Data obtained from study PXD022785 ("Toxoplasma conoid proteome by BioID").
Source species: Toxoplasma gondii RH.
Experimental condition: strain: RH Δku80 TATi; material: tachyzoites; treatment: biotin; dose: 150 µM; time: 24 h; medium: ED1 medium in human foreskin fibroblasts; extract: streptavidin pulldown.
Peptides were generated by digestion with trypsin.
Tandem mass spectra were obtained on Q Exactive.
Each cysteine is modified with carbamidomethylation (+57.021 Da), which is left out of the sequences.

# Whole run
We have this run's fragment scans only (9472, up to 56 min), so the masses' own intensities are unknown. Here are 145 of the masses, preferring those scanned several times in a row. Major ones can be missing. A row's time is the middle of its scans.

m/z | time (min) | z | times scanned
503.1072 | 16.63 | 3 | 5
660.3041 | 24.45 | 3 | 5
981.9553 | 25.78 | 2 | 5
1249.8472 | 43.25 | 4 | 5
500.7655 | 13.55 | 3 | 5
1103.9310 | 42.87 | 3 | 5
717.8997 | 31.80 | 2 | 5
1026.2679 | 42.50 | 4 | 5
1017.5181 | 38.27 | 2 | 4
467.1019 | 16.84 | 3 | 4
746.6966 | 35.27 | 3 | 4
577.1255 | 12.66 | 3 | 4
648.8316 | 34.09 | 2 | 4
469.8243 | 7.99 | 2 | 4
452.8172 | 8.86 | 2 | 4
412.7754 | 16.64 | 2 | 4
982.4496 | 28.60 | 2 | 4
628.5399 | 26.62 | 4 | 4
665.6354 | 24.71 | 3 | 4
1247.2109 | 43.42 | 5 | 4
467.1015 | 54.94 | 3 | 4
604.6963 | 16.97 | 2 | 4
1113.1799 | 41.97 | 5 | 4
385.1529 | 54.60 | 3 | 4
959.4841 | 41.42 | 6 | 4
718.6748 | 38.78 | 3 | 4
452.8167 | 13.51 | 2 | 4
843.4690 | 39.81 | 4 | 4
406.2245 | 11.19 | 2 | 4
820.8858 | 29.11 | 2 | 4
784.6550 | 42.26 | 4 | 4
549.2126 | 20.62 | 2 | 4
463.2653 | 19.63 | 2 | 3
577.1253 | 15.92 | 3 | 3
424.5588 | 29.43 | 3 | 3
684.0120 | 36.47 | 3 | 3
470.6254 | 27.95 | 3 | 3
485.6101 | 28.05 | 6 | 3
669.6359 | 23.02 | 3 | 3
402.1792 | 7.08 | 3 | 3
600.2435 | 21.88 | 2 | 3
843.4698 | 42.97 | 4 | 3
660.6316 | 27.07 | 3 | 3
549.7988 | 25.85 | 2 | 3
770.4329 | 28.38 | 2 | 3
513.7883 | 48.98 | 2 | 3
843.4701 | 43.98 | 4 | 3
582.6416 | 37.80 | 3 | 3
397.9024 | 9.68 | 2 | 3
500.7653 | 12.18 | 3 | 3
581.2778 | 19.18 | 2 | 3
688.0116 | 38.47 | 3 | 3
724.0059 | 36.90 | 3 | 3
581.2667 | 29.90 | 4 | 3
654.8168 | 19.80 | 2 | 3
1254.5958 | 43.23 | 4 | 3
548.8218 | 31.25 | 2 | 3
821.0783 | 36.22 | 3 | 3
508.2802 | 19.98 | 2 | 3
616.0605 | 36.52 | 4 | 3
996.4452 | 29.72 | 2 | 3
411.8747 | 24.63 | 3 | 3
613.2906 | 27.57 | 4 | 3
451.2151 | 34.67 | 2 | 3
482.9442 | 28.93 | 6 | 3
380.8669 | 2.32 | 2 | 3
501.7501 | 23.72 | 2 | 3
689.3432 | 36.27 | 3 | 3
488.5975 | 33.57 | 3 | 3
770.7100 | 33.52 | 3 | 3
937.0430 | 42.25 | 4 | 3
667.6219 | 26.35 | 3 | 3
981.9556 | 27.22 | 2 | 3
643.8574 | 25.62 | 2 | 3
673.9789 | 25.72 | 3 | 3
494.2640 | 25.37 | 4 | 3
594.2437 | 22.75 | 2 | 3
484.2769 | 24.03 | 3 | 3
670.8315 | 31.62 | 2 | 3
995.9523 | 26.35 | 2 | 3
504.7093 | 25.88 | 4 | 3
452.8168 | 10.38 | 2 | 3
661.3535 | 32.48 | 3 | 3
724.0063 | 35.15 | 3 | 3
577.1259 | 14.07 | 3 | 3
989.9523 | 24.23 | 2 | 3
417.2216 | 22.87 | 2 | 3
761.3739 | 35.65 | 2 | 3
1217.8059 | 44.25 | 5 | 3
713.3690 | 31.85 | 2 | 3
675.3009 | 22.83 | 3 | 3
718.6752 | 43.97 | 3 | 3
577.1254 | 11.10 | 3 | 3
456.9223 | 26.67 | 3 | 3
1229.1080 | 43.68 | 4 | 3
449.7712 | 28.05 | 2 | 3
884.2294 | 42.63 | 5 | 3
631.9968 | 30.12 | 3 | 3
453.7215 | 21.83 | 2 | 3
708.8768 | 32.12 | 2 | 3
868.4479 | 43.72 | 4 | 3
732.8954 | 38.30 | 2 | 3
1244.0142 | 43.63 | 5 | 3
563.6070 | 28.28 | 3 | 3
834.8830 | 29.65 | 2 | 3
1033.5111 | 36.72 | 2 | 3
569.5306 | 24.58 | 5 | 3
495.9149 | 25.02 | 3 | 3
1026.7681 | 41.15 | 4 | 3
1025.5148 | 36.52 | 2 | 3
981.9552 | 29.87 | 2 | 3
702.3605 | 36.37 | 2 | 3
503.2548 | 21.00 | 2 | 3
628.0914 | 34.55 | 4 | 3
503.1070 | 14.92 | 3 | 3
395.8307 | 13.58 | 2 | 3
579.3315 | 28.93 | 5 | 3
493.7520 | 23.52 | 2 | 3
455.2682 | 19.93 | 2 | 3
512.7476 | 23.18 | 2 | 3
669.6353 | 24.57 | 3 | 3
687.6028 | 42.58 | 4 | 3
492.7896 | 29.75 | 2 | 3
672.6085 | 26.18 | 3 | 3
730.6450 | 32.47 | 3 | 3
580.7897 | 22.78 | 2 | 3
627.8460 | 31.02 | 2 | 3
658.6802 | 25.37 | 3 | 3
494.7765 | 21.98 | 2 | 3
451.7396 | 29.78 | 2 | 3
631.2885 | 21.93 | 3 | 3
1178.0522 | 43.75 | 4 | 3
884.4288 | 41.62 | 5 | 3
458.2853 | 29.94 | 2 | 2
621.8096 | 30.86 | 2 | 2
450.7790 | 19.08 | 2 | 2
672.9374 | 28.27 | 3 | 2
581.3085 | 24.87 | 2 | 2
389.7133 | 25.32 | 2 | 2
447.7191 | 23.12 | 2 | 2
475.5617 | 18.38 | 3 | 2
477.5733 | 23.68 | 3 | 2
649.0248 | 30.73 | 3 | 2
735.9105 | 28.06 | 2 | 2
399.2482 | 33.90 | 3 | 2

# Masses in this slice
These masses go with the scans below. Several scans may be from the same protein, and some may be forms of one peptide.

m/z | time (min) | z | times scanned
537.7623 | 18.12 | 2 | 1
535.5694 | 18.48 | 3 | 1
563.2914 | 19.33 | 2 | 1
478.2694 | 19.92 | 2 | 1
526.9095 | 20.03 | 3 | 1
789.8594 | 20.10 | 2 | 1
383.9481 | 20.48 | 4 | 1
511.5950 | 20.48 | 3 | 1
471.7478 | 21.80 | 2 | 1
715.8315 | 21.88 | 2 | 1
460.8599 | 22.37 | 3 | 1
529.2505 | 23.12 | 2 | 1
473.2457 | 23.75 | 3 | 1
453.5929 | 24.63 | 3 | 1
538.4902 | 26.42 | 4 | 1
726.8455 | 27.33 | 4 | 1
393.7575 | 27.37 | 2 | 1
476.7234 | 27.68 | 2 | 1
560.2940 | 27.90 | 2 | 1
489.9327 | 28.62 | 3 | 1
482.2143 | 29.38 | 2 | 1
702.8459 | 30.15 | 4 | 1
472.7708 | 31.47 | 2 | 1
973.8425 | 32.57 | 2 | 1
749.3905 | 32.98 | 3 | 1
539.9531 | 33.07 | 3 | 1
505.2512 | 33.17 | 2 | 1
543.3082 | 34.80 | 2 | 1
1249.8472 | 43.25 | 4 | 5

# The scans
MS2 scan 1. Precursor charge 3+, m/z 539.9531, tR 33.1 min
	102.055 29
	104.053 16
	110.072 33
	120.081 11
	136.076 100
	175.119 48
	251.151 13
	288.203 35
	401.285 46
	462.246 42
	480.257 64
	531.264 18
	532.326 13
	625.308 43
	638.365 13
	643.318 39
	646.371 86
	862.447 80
Best hit: HLQTYLSENMLLR
Confidence: confident, 99%
Labelled peaks:
y1: 175.119
y2: 288.203
y3: 401.285
y4: 532.326
y5: 646.371
y7: 862.447
b2: 251.151
b4: 480.257
b5: 643.318
b4-H2O: 462.246
b5-H2O: 625.308
imm E: 102.055
imm M: 104.053
imm H: 110.072
imm Y: 136.076

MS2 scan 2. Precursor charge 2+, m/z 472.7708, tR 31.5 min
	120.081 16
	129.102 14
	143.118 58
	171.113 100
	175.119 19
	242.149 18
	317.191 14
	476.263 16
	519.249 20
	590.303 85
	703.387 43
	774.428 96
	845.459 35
Best hit: VAALNMLGR
Confidence: confident, 99%
Labelled peaks:
y1: 175.119
y4: 476.263
y5: 590.303
y6: 703.387
y7: 774.428
y8: 845.459
b2: 171.113
b3: 242.149
a2: 143.118

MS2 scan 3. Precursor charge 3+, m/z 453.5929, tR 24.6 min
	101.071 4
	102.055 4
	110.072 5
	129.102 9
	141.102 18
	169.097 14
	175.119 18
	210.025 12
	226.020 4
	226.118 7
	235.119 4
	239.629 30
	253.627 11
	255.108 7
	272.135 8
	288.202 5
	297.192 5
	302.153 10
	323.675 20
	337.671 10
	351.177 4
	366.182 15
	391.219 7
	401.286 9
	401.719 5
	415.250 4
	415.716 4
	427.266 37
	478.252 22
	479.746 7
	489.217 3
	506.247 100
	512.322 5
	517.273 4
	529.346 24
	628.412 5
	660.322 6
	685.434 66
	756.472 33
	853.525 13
Best hit: DRPHPAGVQLLR
Confidence: confident, 99%
Labelled peaks:
y1: 175.119
y2: 288.202
y3: 401.286
y4: 529.346
y5: 628.412
y6: 685.434
y7: 756.472
y8: 853.525
y8++: 427.266
y11+++: 415.250
b2: 272.135
b4: 506.247
b4++: 253.627
b5++: 302.153
b6++: 337.671
b7++: 366.182
b8++: 415.716
b9++: 479.746
y4-NH3: 512.322
b2-NH3: 255.108
b3-H2O: 351.177
b4-NH3: 489.217
a4: 478.252
internal PA-CO: 141.102
internal PA: 169.097
internal PAG: 226.118
internal PH: 235.119
internal RPH: 391.219
imm Q: 101.071
imm H: 110.072

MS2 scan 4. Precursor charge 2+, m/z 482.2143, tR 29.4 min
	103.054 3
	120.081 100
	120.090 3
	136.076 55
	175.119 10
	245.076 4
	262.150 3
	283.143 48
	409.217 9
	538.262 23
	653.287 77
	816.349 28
Best hit: FYDEFSR
Confidence: confident, 99%
Labelled peaks:
y1: 175.119
y2: 262.150
y3: 409.217
y4: 538.262
y5: 653.287
y6: 816.349
a2: 283.143
internal DE: 245.076
imm F: 120.081
imm Y: 136.076

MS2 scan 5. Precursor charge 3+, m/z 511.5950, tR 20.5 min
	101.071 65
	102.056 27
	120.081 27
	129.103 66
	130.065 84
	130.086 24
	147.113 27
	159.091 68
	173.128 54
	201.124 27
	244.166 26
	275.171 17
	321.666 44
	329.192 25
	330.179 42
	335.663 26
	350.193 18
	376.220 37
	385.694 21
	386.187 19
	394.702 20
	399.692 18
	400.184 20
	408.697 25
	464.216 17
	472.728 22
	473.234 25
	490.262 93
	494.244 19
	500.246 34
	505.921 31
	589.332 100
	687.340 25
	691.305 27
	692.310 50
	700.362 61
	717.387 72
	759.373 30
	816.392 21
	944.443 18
Best hit: KKDEWEQVNTQK
Confidence: confident, 99%
Labelled peaks:
y1: 147.113
y2: 275.171
y3: 376.220
y4: 490.262
y5: 589.332
y6: 717.387
b2++: 129.103
b5: 687.340
b6: 816.392
b6++: 408.697
b7: 944.443
b7++: 472.728
y1-NH3: 130.086
y4-NH3: 473.234
y6-NH3: 700.362
y6-H2O++: 350.193
b5-NH3++: 335.663
b6-H2O++: 399.692
b6-NH3++: 400.184
b7-NH3++: 464.216
precursor-NH3+++: 505.921
imm Q: 101.071
imm E: 102.056
imm W: 159.091

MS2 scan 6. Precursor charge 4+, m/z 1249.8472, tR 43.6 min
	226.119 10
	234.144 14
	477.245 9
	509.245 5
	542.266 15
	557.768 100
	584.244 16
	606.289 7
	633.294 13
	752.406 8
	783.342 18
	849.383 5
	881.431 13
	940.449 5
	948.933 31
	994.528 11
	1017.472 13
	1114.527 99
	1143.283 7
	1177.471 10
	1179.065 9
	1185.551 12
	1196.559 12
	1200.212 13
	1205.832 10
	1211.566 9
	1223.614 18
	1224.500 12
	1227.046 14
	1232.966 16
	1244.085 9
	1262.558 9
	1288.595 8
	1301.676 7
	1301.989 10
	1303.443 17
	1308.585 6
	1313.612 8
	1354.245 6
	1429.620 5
Best hit: no confident match

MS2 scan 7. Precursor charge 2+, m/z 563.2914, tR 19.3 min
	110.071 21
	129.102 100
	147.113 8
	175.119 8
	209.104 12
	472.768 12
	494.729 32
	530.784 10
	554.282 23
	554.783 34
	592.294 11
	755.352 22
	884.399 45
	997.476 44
Best hit: KIEYTTNEK
Confidence: confident, 99%
Labelled peaks:
y1: 147.113
y5: 592.294
y6: 755.352
y7: 884.399
y8: 997.476
y1-H2O: 129.102
precursor-H2O++: 554.282
precursor-NH3++: 554.783

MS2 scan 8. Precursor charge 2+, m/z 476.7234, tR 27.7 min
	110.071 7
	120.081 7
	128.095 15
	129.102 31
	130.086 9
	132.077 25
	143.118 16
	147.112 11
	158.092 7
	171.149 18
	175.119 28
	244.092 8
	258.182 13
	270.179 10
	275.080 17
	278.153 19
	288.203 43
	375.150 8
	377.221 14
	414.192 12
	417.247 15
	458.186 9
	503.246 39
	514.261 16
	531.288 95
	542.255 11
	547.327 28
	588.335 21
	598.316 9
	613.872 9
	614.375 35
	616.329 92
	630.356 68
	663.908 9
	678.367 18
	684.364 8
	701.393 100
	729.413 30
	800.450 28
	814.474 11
Best hit: NCMGIVMK
Confidence: fairly confident, 90%
Labelled peaks:
y1: 147.112
y2: 278.153
y3: 377.221
y5: 547.327
y6: 678.367
b2: 275.080
y1-H2O: 129.102
y1-NH3: 130.086
Probably mixed in: KSTGEILAVNEIR, charge 3, m/z 477.27; its peaks: y1 175.119, y2 288.203, y3 417.247, b5 503.246, y4 531.288, b6 616.329, y5 630.356, y6 701.393, b7 729.413, b8 800.450, y7 814.474

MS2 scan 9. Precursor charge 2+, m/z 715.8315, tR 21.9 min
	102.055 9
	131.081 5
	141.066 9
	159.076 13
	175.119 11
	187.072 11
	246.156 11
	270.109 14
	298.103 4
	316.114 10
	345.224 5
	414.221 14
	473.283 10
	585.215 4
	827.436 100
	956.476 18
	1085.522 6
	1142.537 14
Best hit: ASEGEEPQEQVAR picked at isotope +1
Confidence: confident, 99%
Labelled peaks:
y1: 175.119
y2: 246.156
y3: 345.224
y4: 473.283
y7: 827.436
y7++: 414.221
y8: 956.476
y9: 1085.522
y10: 1142.537
b2: 159.076
b2-H2O: 141.066
b3-H2O: 270.109
b6-H2O: 585.215
a2: 131.081
internal EG: 187.072
internal EGE-H2O: 298.103
internal EGE: 316.114
imm E: 102.055

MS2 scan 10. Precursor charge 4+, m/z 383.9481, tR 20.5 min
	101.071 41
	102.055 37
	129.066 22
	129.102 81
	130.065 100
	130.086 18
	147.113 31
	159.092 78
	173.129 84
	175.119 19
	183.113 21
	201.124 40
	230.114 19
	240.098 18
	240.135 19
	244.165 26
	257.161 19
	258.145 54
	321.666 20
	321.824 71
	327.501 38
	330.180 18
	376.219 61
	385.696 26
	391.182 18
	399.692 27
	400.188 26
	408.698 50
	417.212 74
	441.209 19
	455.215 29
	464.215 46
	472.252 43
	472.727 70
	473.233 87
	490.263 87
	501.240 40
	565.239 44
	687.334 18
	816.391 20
Same neutral mass as scan 5, at another charge and at about the same time. Shared peaks include that scan's b2++, b6, b6++, b7++, y1, y3 and y4.
Best hit: KKDEWEQVNTQK
Confidence: confident, 99%
Labelled peaks:
y1: 147.113
y3: 376.219
y4: 490.263
b2++: 129.102
b6: 816.391
b6++: 408.698
b7++: 472.727
y1-NH3: 130.086
y2-H2O: 257.161
y2-NH3: 258.145
y4-H2O: 472.252
y4-NH3: 473.233
b6-H2O++: 399.692
b6-NH3++: 400.188
b7-NH3++: 464.215
internal TQ: 230.114
imm Q: 101.071
imm E: 102.055
imm W: 159.092

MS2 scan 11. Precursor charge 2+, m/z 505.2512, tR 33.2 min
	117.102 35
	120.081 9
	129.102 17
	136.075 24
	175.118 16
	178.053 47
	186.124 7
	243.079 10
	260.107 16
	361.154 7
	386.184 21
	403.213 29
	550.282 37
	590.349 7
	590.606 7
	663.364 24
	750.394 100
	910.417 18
Best hit: VCSLFPMR
Confidence: confident, 99%
Labelled peaks:
y1: 175.118
y3: 403.213
y4: 550.282
y5: 663.364
y6: 750.394
y7: 910.417
b2: 260.107
y3-NH3: 386.184
internal CSL: 361.154
imm F: 120.081

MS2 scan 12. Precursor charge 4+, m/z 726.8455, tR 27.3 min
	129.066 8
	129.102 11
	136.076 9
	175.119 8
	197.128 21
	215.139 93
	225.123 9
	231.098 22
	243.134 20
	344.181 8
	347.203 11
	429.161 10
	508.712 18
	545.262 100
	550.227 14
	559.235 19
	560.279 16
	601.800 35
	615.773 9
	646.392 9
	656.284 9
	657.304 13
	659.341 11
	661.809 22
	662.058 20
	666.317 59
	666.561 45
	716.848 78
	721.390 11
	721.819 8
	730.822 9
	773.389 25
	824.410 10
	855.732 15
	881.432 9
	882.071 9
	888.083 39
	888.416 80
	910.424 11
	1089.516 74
Best hit: ELPSEDKEASGDTLTEIPSGEKEDTAR
Confidence: fairly confident, 90%
Labelled peaks:
y1: 175.119
y3: 347.203
y10: 1089.516
y10++: 545.262
y11++: 601.800
y12++: 666.317
y13++: 716.848
y14++: 773.389
y16++: 881.432
y24+++: 855.732
y25+++: 888.083
b2: 243.134
y8-NH3: 888.416
b2-H2O: 225.123
b8-H2O: 910.424
a2: 215.139
internal TE: 231.098
internal LTE: 344.181
internal PSED: 429.161

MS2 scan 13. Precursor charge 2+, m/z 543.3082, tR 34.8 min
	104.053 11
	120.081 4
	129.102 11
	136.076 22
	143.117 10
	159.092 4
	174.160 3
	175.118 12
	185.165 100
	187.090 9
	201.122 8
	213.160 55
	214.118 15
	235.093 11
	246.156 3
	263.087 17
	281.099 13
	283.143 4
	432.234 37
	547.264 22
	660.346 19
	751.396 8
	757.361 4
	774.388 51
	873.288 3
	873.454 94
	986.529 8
Best hit: VIVNIDWAR
Confidence: confident, 99%
Labelled peaks:
y1: 175.118
y2: 246.156
y3: 432.234
y4: 547.264
y5: 660.346
y6: 774.388
y7: 873.454
b2: 213.160
y6-NH3: 757.361
a2: 185.165
internal VN: 214.118
imm W: 159.092

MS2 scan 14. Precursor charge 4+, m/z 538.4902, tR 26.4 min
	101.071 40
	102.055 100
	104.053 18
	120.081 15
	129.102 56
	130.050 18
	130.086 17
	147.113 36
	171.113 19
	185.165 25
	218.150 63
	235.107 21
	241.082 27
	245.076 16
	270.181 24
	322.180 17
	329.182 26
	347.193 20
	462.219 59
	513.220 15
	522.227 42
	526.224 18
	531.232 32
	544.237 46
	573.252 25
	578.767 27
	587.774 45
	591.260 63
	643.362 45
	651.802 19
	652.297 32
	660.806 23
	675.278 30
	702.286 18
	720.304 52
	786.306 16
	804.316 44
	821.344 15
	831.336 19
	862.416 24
Best hit: EREEMEKELEQEEDEAK
Confidence: confident, 99%
Labelled peaks:
y1: 147.113
y2: 218.150
y3: 347.193
y4: 462.219
y5: 591.260
y6: 720.304
b4: 544.237
b5: 675.278
b6: 804.316
b8++: 531.232
b9++: 587.774
b10++: 652.297
y1-H2O: 129.102
y1-NH3: 130.086
y3-H2O: 329.182
y5-H2O: 573.252
y7-NH3: 831.336
b4-H2O: 526.224
b6-H2O: 786.306
b8-H2O++: 522.227
b9-H2O++: 578.767
a1: 102.055
internal ED: 245.076
imm Q: 101.071
imm M: 104.053

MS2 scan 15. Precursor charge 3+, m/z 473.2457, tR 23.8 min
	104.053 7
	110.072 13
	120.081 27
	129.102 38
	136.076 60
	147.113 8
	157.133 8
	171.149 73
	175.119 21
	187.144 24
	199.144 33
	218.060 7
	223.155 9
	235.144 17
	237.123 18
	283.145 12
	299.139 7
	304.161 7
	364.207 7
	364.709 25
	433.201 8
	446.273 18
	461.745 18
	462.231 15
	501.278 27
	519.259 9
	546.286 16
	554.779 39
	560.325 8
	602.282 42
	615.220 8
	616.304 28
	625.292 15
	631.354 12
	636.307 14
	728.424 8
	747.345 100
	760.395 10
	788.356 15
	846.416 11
Best hit: KLDEQTGVIEER picked at isotope +1
Confidence: tentative, 40%
Not ruled out: KLDEQ(deam)TGVIEER [doubtful, 25%]
Either deamidation, or the instrument picked a heavier isotope.
Labelled peaks (top candidate):
y1: 175.119
y2: 304.161
y3: 433.201
y4: 546.286
y11-NH3++: 636.307

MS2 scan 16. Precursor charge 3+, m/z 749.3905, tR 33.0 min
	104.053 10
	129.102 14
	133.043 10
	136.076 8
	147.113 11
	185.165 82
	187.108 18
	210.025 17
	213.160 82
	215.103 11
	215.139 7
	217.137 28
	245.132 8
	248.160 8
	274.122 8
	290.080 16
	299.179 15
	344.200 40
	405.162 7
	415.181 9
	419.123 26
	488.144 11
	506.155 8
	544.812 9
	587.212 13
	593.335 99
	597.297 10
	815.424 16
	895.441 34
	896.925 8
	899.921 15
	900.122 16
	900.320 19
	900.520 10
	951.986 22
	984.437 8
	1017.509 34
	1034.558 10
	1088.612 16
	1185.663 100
Best hit: IVMICEESVPPYDRPVLTK
Confidence: fairly confident, 90%
Labelled peaks:
y1: 147.113
y2: 248.160
y9: 1088.612
y9++: 544.812
y10: 1185.663
y10++: 593.335
y14++: 815.424
y15++: 895.441
y16++: 951.986
y17++: 1017.509
b2: 213.160
b3: 344.200
y1-H2O: 129.102
a2: 185.165
internal SV: 187.108
internal LT: 215.139
internal MI-CO: 217.137
internal MI: 245.132
internal IC: 274.122
internal CE: 290.080
internal MIC: 405.162
internal CEE: 419.123
internal CEES: 506.155
imm M: 104.053
imm C(cam): 133.043
imm Y: 136.076

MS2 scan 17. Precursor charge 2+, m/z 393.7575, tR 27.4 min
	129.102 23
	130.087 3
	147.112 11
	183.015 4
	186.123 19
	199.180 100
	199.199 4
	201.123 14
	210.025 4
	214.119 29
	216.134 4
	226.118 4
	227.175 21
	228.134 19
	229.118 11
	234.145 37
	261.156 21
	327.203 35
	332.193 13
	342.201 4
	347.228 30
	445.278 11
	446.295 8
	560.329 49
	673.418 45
Best hit: ILNVISK
Confidence: confident, 99%
Labelled peaks:
y1: 147.112
y2: 234.145
y3: 347.228
y4: 446.295
y5: 560.329
y6: 673.418
b2: 227.175
y1-H2O: 129.102
y1-NH3: 130.087
y2-H2O: 216.134
a2: 199.180
internal NV-CO: 186.123
internal IS: 201.123
internal NV: 214.119
internal LN: 228.134
internal LNV: 327.203

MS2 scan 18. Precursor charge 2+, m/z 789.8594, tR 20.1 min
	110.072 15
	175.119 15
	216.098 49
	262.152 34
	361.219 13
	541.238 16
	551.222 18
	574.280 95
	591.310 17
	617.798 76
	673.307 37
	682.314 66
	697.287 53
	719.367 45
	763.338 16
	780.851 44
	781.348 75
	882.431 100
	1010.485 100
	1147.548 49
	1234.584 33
Best hit: SQESHQYQTEVSR
Confidence: confident, 99%
Labelled peaks:
y1: 175.119
y2: 262.152
y3: 361.219
y5: 591.310
y6: 719.367
y7: 882.431
y8: 1010.485
y9: 1147.548
y9++: 574.280
y10: 1234.584
y10++: 617.798
y11++: 682.314
b2: 216.098
b6: 697.287
y11-H2O++: 673.307
b5-H2O: 551.222
precursor-H2O++: 780.851
precursor-NH3++: 781.348
imm H: 110.072

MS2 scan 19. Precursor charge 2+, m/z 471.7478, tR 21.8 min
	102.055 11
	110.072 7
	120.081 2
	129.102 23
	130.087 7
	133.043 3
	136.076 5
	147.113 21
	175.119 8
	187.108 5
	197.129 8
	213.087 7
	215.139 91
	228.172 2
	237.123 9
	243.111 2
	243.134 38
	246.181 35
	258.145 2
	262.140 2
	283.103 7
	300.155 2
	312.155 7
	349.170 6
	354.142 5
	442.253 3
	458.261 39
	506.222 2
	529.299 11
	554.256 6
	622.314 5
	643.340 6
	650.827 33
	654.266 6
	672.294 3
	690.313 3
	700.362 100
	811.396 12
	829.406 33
Best hit: LEGNAPDVK
Confidence: confident, 99%
Labelled peaks:
y1: 147.113
y2: 246.181
y4: 458.261
y5: 529.299
y6: 643.340
y7: 700.362
y8: 829.406
b2: 243.134
b3: 300.155
y1-H2O: 129.102
y1-NH3: 130.087
y2-H2O: 228.172
y8-H2O: 811.396
a2: 215.139
internal PD: 213.087
internal GNA: 243.111
internal PDV: 312.155
imm E: 102.055

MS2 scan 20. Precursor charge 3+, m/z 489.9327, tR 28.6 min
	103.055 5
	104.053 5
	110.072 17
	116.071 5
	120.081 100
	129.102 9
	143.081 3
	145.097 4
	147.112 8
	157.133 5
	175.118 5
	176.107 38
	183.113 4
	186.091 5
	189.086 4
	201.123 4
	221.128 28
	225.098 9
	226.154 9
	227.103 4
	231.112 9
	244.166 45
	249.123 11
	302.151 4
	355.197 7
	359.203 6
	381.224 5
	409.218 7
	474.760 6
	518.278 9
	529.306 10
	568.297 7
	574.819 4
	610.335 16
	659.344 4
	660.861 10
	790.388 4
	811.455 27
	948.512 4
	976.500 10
Best hit: FTALSHPEVLEPK
Confidence: confident, 99%
Labelled peaks:
y1: 147.112
y2: 244.166
y7: 811.455
y8: 948.512
y8++: 474.760
y9++: 518.278
y10++: 574.819
y11++: 610.335
y12++: 660.861
b2: 249.123
y1-H2O: 129.102
y2-H2O: 226.154
y3-H2O: 355.197
b2-H2O: 231.112
b3-H2O: 302.151
a2: 221.128
internal LS-H2O: 183.113
internal LS: 201.123
internal SH: 225.098
internal PE: 227.103
internal ALSH: 409.218
internal PEVLE: 568.297
imm H: 110.072
imm F: 120.081

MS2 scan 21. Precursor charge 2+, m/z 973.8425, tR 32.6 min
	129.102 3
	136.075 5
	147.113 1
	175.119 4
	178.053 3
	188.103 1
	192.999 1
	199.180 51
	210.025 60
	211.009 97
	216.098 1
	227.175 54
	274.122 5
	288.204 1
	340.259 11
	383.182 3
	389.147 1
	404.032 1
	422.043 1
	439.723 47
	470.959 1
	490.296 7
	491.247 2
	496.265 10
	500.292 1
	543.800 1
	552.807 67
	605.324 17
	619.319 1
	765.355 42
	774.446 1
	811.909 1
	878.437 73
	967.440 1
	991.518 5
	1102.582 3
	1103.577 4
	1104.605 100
Best hit: no confident match

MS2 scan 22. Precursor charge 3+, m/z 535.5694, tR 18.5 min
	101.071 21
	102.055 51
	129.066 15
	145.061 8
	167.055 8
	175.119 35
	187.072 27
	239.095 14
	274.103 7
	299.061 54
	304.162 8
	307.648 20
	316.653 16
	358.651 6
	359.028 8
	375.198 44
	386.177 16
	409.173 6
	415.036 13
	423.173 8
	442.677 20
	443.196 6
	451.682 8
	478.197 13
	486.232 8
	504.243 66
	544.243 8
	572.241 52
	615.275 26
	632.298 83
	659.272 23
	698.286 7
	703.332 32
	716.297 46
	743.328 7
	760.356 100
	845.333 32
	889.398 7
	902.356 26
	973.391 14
Best hit: GRGDGESGEGAQEAER
Confidence: confident, 99%
Labelled peaks:
y1: 175.119
y2: 304.162
y3: 375.198
y4: 504.243
y5: 632.298
y5++: 316.653
y6: 703.332
y7: 760.356
y8: 889.398
b4: 386.177
b5: 443.196
b6: 572.241
b7: 659.272
b8: 716.297
b8++: 358.651
b9: 845.333
b9++: 423.173
b10: 902.356
b10++: 451.682
b11: 973.391
y4-H2O: 486.232
y5-NH3: 615.275
y5-H2O++: 307.648
y7-NH3: 743.328
b8-H2O: 698.286
b10-H2O++: 442.677
b11-H2O++: 478.197
a6: 544.243
internal GA: 129.066
internal SG: 145.061
internal GE: 187.072
internal GES: 274.103
imm Q: 101.071
imm E: 102.055

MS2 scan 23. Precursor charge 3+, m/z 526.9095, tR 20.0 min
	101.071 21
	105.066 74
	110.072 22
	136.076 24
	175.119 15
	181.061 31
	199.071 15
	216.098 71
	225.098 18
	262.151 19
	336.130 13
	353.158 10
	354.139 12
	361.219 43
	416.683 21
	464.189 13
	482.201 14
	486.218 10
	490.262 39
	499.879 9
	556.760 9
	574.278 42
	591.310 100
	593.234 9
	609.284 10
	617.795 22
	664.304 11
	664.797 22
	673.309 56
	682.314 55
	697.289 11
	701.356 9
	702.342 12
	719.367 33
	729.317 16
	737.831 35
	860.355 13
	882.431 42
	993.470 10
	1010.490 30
Same neutral mass as scan 18, at another charge and at about the same time. Shared peaks include scan 18's y3, y5, y6, y7, y8, y9++, y10++ and y11++.
Best hit: SQESHQYQTEVSR
Confidence: confident, 99%
Labelled peaks:
y1: 175.119
y2: 262.151
y3: 361.219
y4: 490.262
y5: 591.310
y6: 719.367
y7: 882.431
y8: 1010.490
y9++: 574.278
y10++: 617.795
y11++: 682.314
b2: 216.098
b6: 697.289
b7: 860.355
y6-H2O: 701.356
y6-NH3: 702.342
y8-NH3: 993.470
y10-NH3++: 609.284
y11-H2O++: 673.309
y12-NH3++: 737.831
b2-NH3: 199.071
internal SH: 225.098
internal ESH-H2O: 336.130
internal SHQ: 353.158
internal ESH: 354.139
internal QESH: 482.201
imm Q: 101.071
imm H: 110.072
imm Y: 136.076

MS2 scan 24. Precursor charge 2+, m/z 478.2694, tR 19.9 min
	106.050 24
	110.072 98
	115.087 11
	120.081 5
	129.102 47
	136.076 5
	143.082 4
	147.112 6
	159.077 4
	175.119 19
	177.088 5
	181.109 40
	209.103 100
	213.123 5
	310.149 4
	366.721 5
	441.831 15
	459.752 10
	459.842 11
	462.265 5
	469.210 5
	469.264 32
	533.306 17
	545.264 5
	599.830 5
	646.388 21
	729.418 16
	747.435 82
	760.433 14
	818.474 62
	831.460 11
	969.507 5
Best hit: HATLATVSR
Confidence: confident, 99%
Labelled peaks:
y1: 175.119
y4: 462.265
y5: 533.306
y6: 646.388
y7: 747.435
y8: 818.474
b2: 209.103
b3: 310.149
y7-H2O: 729.418
a2: 181.109
precursor-H2O++: 469.264
imm H: 110.072

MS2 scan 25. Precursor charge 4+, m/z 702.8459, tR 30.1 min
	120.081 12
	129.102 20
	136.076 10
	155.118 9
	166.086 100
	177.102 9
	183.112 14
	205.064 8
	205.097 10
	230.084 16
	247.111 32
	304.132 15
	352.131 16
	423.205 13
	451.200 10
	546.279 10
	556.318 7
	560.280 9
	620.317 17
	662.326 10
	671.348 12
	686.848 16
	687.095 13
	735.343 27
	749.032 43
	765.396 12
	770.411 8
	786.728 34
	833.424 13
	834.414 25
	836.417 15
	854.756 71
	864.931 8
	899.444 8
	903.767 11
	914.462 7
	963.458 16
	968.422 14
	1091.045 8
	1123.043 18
Best hit: no peptide assigned

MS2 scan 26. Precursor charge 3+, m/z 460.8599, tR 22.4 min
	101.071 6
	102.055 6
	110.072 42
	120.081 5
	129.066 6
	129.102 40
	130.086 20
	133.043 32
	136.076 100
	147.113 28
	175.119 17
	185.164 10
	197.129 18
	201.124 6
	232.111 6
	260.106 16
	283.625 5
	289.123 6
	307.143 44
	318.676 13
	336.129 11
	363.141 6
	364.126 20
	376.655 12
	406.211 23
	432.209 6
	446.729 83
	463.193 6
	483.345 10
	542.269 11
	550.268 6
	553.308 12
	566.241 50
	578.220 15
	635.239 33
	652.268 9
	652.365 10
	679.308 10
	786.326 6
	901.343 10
Best hit: QDHVDGYCVCK
Confidence: confident, 99%
Labelled peaks:
y1: 147.113
y2: 307.143
y3: 406.211
y4: 566.241
y4++: 283.625
y6: 786.326
b6: 652.268
y1-H2O: 129.102
y1-NH3: 130.086
b3-H2O: 363.141
b3-NH3: 364.126
b4-NH3: 463.193
b5-NH3: 578.220
b5-H2O++: 289.123
b6-NH3: 635.239
a1: 101.071
internal CV-CO: 232.111
internal CV: 260.106
imm H: 110.072
imm C(cam): 133.043
imm Y: 136.076

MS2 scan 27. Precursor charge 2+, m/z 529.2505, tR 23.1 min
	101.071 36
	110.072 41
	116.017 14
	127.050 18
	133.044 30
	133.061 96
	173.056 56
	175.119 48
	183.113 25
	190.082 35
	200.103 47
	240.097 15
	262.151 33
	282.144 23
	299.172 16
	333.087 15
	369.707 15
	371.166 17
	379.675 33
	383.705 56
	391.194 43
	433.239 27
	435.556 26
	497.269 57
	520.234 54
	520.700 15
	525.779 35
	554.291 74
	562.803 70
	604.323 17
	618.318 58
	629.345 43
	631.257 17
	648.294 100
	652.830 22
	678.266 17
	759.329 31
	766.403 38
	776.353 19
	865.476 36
Best hit: (pyro)-QVAQQESER
Confidence: confident, 99%
Labelled peaks:
y1: 175.119
y3: 391.194
y4: 520.234
y5: 648.294
y6: 776.353
b3: 282.144
y6-NH3: 759.329
y6-H2O++: 379.675
a2: 183.113
internal VAQ: 299.172
imm Q: 101.071

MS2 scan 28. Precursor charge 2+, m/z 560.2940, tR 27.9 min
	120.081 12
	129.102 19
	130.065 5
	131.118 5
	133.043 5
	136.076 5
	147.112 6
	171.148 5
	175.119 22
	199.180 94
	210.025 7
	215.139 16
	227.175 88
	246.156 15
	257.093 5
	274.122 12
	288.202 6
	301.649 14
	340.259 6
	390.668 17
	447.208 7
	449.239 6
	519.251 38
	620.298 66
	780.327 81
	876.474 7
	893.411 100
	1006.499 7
Best hit: LLLCTGSEAR
Confidence: confident, 99%
Labelled peaks:
y1: 175.119
y2: 246.156
y5: 519.251
y6: 620.298
y7: 780.327
y7++: 390.668
y8: 893.411
y8++: 447.208
y9: 1006.499
b2: 227.175
b3: 340.259
y6-H2O++: 301.649
a2: 199.180
internal LC: 274.122
imm C(cam): 133.043

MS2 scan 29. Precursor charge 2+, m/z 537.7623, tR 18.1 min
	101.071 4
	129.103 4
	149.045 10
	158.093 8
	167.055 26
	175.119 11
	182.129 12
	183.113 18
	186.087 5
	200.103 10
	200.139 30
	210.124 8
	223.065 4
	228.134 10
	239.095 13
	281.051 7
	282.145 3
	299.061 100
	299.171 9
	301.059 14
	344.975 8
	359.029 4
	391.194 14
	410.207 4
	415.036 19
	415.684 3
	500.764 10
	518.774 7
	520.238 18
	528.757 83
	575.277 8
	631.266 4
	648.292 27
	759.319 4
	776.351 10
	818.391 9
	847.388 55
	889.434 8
Compared with scan 27, this peptide measures about 17.02 Da heavier. Recurring here: that scan's y1, y3, y4, y5 and y6. Shifted by that mass: that scan's b3 to 299.171.
Best hit: QVAQQESER
Confidence: confident, 99%
Labelled peaks:
y1: 175.119
y3: 391.194
y4: 520.238
y5: 648.292
y6: 776.351
y7: 847.388
b2: 228.134
b3: 299.171
y1-NH3: 158.093
y5-NH3: 631.266
y6-NH3: 759.319
y7-NH3++: 415.684
b2-H2O: 210.124
b3-NH3: 282.145
b4-NH3: 410.207
a1: 101.071
a2: 200.139
precursor-H2O++: 528.757
internal AQ: 200.103

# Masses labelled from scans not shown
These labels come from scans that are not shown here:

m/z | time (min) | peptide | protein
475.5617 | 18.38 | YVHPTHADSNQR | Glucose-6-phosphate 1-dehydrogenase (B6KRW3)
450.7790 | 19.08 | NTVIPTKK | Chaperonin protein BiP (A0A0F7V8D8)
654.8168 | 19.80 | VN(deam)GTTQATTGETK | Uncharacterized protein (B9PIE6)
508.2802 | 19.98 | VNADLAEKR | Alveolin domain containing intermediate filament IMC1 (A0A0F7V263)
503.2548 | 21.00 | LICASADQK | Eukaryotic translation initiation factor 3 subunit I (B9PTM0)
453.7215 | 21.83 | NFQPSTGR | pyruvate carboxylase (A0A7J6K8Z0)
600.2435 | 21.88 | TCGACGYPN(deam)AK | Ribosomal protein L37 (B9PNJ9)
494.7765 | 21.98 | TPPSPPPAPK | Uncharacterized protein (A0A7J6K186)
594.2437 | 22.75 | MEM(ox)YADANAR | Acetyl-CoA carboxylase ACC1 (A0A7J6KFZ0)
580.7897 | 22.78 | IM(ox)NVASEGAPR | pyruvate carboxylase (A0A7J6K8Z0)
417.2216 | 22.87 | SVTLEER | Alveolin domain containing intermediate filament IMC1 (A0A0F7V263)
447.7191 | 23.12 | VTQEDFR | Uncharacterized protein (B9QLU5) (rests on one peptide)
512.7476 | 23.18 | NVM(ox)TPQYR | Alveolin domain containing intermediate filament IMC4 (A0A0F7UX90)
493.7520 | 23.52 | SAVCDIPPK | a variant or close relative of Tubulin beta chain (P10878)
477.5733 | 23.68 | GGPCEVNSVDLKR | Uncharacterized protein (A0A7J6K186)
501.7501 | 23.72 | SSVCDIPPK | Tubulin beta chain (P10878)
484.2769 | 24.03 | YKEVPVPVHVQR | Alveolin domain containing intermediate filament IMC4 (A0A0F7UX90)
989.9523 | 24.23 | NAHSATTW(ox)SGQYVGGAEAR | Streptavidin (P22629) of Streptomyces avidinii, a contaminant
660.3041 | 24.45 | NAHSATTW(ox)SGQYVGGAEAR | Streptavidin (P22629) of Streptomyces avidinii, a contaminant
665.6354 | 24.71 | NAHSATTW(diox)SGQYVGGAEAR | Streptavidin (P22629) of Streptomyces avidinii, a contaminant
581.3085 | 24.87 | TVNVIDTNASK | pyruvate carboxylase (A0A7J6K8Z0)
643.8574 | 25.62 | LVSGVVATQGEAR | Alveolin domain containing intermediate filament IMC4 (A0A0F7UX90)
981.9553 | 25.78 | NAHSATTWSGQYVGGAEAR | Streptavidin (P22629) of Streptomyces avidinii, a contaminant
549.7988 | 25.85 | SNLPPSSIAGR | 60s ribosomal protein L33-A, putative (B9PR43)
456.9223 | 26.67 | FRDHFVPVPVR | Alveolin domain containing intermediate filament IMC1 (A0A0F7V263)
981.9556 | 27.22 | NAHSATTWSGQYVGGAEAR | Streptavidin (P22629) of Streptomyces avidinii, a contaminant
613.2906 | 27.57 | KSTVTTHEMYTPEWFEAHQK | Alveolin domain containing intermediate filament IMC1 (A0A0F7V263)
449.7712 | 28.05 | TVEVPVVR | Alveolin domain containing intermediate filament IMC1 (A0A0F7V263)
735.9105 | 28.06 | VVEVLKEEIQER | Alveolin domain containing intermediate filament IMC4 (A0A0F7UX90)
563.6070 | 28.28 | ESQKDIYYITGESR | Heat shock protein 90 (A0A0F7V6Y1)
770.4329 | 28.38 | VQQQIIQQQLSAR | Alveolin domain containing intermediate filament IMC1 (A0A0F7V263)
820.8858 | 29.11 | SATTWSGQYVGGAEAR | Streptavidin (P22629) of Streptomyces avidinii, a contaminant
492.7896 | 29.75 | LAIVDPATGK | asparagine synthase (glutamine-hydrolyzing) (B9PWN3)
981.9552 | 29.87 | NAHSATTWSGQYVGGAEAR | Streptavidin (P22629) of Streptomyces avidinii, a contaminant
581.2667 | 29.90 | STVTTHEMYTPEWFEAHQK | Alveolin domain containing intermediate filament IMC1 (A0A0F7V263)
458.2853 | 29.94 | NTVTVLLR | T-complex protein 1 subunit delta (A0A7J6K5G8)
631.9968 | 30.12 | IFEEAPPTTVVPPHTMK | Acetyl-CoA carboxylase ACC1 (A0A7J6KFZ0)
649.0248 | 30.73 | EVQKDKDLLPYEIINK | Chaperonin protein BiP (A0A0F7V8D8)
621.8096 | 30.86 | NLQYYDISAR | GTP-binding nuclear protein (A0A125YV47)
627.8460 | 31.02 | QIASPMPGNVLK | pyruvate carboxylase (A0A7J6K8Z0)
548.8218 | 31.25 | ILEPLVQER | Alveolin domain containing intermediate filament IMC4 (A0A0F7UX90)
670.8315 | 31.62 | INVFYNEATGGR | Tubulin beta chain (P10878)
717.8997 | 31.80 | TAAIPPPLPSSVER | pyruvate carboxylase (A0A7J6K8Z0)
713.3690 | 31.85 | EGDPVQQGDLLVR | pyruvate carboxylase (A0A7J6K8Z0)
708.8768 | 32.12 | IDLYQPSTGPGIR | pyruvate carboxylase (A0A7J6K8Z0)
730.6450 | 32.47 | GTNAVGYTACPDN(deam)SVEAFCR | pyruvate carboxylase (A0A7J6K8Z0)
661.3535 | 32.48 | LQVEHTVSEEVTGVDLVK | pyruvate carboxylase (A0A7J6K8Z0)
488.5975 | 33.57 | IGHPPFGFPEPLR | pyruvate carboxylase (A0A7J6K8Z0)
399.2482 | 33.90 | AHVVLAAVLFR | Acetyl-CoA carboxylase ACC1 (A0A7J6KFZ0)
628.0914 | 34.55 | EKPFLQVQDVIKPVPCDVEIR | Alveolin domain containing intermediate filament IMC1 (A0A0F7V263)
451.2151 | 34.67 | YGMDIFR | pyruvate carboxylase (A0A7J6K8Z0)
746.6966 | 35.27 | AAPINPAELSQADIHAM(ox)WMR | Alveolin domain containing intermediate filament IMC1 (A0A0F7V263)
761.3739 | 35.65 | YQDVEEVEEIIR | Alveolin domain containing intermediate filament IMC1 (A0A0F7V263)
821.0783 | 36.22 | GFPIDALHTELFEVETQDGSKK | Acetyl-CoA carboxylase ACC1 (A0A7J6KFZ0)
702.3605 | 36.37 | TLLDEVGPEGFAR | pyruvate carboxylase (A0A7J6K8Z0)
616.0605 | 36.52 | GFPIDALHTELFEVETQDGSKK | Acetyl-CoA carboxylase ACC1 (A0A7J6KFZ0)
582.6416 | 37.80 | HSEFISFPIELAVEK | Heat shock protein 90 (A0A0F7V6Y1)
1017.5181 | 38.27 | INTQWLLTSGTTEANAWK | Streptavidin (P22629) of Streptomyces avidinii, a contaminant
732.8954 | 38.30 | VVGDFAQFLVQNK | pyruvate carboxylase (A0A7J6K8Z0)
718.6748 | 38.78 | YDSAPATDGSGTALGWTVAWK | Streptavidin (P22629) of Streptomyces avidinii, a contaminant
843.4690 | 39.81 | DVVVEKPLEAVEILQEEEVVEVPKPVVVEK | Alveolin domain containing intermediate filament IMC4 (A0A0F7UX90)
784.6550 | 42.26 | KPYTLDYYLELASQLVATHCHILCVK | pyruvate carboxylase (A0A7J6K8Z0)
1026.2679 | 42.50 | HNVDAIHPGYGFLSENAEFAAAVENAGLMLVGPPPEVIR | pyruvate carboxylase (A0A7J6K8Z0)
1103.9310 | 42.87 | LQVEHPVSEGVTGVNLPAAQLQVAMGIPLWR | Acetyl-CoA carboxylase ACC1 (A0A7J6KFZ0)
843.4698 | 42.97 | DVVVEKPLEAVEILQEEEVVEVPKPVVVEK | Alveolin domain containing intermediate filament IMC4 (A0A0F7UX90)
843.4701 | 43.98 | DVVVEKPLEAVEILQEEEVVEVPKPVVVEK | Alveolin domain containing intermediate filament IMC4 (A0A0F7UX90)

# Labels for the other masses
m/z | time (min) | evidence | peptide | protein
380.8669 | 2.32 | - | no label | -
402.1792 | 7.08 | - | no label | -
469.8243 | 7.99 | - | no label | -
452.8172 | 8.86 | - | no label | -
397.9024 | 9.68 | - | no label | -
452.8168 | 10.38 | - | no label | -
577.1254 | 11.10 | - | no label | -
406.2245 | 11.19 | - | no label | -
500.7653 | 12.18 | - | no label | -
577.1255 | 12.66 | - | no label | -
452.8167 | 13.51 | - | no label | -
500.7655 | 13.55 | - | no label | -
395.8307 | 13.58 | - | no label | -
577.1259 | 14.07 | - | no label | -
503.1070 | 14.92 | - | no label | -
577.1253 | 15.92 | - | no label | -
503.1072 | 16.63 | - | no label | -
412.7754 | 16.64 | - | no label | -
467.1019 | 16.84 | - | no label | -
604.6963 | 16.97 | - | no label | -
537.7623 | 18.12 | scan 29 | QVAQQESER | Prohibitin (B9PP22)
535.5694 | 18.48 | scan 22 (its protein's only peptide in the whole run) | GRGDGESGEGAQEAER | Regulator of chromosome condensation RCC1 (B9QGB2) (rests on one peptide)
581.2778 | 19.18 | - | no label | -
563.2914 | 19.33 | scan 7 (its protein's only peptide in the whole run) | KIEYTTNEK | Myosin-D (Q9XYF6) (rests on one peptide)
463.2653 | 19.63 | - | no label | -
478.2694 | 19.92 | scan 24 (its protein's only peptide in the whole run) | HATLATVSR | Dynein heavy chain, cytoplasmic (A0A125YWN6) (rests on one peptide)
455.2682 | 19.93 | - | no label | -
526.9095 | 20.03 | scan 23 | SQESHQYQTEVSR | Heat shock protein 90, putative (B9QJS4)
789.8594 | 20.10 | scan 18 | SQESHQYQTEVSR | Heat shock protein 90, putative (B9QJS4)
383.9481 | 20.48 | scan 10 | KKDEWEQVNTQK | Heat shock protein 90, putative (B9QJS4)
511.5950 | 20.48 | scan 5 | KKDEWEQVNTQK | Heat shock protein 90, putative (B9QJS4)
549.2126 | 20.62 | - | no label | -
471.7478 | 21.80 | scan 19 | LEGNAPDVK | Pyridine nucleotide-disulfide oxidoreductase domain-containing protein (A0A7J6KHS7)
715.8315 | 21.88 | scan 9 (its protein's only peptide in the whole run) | ASEGEEPQEQVAR picked at isotope +1 | Dynein heavy chain, cytoplasmic (A0A125YWN6) (rests on one peptide)
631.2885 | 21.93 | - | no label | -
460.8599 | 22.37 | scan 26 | QDHVDGYCVCK | XPG N-terminal domain-containing protein (A0A7J6JYW0)
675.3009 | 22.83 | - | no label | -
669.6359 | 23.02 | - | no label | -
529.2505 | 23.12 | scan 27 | (pyro)-QVAQQESER | Prohibitin (B9PP22)
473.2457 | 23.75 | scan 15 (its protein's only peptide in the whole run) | KLDEQTGVIEER picked at isotope +1 (only a guess) | Dynein heavy chain, cytoplasmic (A0A125YWN6), if the peptide is right (rests on one peptide)
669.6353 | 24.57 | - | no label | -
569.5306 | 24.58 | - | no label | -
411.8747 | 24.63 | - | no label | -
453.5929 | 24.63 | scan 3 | DRPHPAGVQLLR | XPG N-terminal domain-containing protein (A0A7J6JYW0)
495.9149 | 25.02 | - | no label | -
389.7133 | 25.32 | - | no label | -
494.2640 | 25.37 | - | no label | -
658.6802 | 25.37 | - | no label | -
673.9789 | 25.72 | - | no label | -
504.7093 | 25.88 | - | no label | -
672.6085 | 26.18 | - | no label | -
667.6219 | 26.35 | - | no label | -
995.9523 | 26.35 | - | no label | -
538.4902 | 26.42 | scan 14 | EREEMEKELEQEEDEAK | Heat shock protein 90, putative (B9QJS4)
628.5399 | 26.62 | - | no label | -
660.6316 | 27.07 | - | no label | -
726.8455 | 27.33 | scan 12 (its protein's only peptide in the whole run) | ELPSEDKEASGDTLTEIPSGEKEDTAR | Transmembrane protein (A0A7J6KEW0) (rests on one peptide)
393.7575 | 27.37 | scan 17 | ILNVISK | Heat shock protein 90, putative (B9QJS4)
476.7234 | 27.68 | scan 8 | NCMGIVMK | XPG N-terminal domain-containing protein (A0A7J6JYW0)
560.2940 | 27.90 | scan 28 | LLLCTGSEAR | Pyridine nucleotide-disulfide oxidoreductase domain-containing protein (A0A7J6KHS7)
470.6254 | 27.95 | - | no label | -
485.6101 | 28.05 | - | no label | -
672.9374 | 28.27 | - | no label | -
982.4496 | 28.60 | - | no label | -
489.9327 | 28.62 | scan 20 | FTALSHPEVLEPK | Heat shock protein 90, putative (B9QJS4)
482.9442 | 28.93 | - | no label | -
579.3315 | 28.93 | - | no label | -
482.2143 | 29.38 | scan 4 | FYDEFSR | Heat shock protein 90, putative (B9QJS4)
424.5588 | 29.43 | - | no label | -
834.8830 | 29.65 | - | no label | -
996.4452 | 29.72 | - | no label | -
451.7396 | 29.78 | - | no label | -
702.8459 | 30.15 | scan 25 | no label | -
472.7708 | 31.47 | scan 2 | VAALNMLGR | Pyridine nucleotide-disulfide oxidoreductase domain-containing protein (A0A7J6KHS7)
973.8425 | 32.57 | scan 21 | no label | -
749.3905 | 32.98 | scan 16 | IVMICEESVPPYDRPVLTK | Pyridine nucleotide-disulfide oxidoreductase domain-containing protein (A0A7J6KHS7)
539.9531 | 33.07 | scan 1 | HLQTYLSENMLLR | XPG N-terminal domain-containing protein (A0A7J6JYW0)
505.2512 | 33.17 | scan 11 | VCSLFPMR | XPG N-terminal domain-containing protein (A0A7J6JYW0)
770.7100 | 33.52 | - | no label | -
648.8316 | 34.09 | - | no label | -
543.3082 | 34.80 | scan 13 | VIVNIDWAR | XPG N-terminal domain-containing protein (A0A7J6JYW0)
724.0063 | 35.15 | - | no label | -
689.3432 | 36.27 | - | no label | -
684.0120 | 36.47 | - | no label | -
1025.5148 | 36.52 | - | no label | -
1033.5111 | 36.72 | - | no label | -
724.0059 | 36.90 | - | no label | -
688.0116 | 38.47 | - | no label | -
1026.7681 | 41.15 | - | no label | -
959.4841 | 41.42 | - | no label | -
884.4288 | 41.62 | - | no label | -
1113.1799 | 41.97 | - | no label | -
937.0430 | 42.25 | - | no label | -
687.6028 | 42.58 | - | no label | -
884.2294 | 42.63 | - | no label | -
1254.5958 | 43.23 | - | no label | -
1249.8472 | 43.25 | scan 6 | no label | -
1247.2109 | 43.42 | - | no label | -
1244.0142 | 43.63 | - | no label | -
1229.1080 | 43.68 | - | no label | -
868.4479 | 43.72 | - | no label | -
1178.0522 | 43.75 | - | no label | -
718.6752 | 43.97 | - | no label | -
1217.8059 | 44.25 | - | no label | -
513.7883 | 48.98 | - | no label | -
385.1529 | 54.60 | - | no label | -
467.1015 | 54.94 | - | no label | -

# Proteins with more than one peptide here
- Scans 1, 3, 8, 11, 13 and 26: 6 peptides of XPG N-terminal domain-containing protein (TGRH88_043010, A0A7J6JYW0). These scans cover residues 5-17, 181-189, 269-279, 548-559, 577-584 and 655-662 of its 767 residues.
- Scans 2, 16, 19 and 28: 4 peptides of Pyridine nucleotide-disulfide oxidoreductase domain-containing protein (TGRH88_023030, A0A7J6KHS7). These scans cover residues 237-255, 298-306, 310-319 and 522-530 of its 640 residues.
- Scans 4, 5, 10, 14, 17, 18, 20 and 23: 6 peptides of Heat shock protein 90, putative (BN1205_104350, B9QJS4). These scans cover residues 84-96, 129-141, 346-357, 472-478, 498-514 and 531-537 of its 847 residues.
- Scans 9 and 24: 2 peptides of Dynein heavy chain, cytoplasmic (TGVEG_294550, A0A125YWN6). These scans cover residues 2424-2432 and 2582-2594 of its 4974 residues. Scan 15 may belong here too.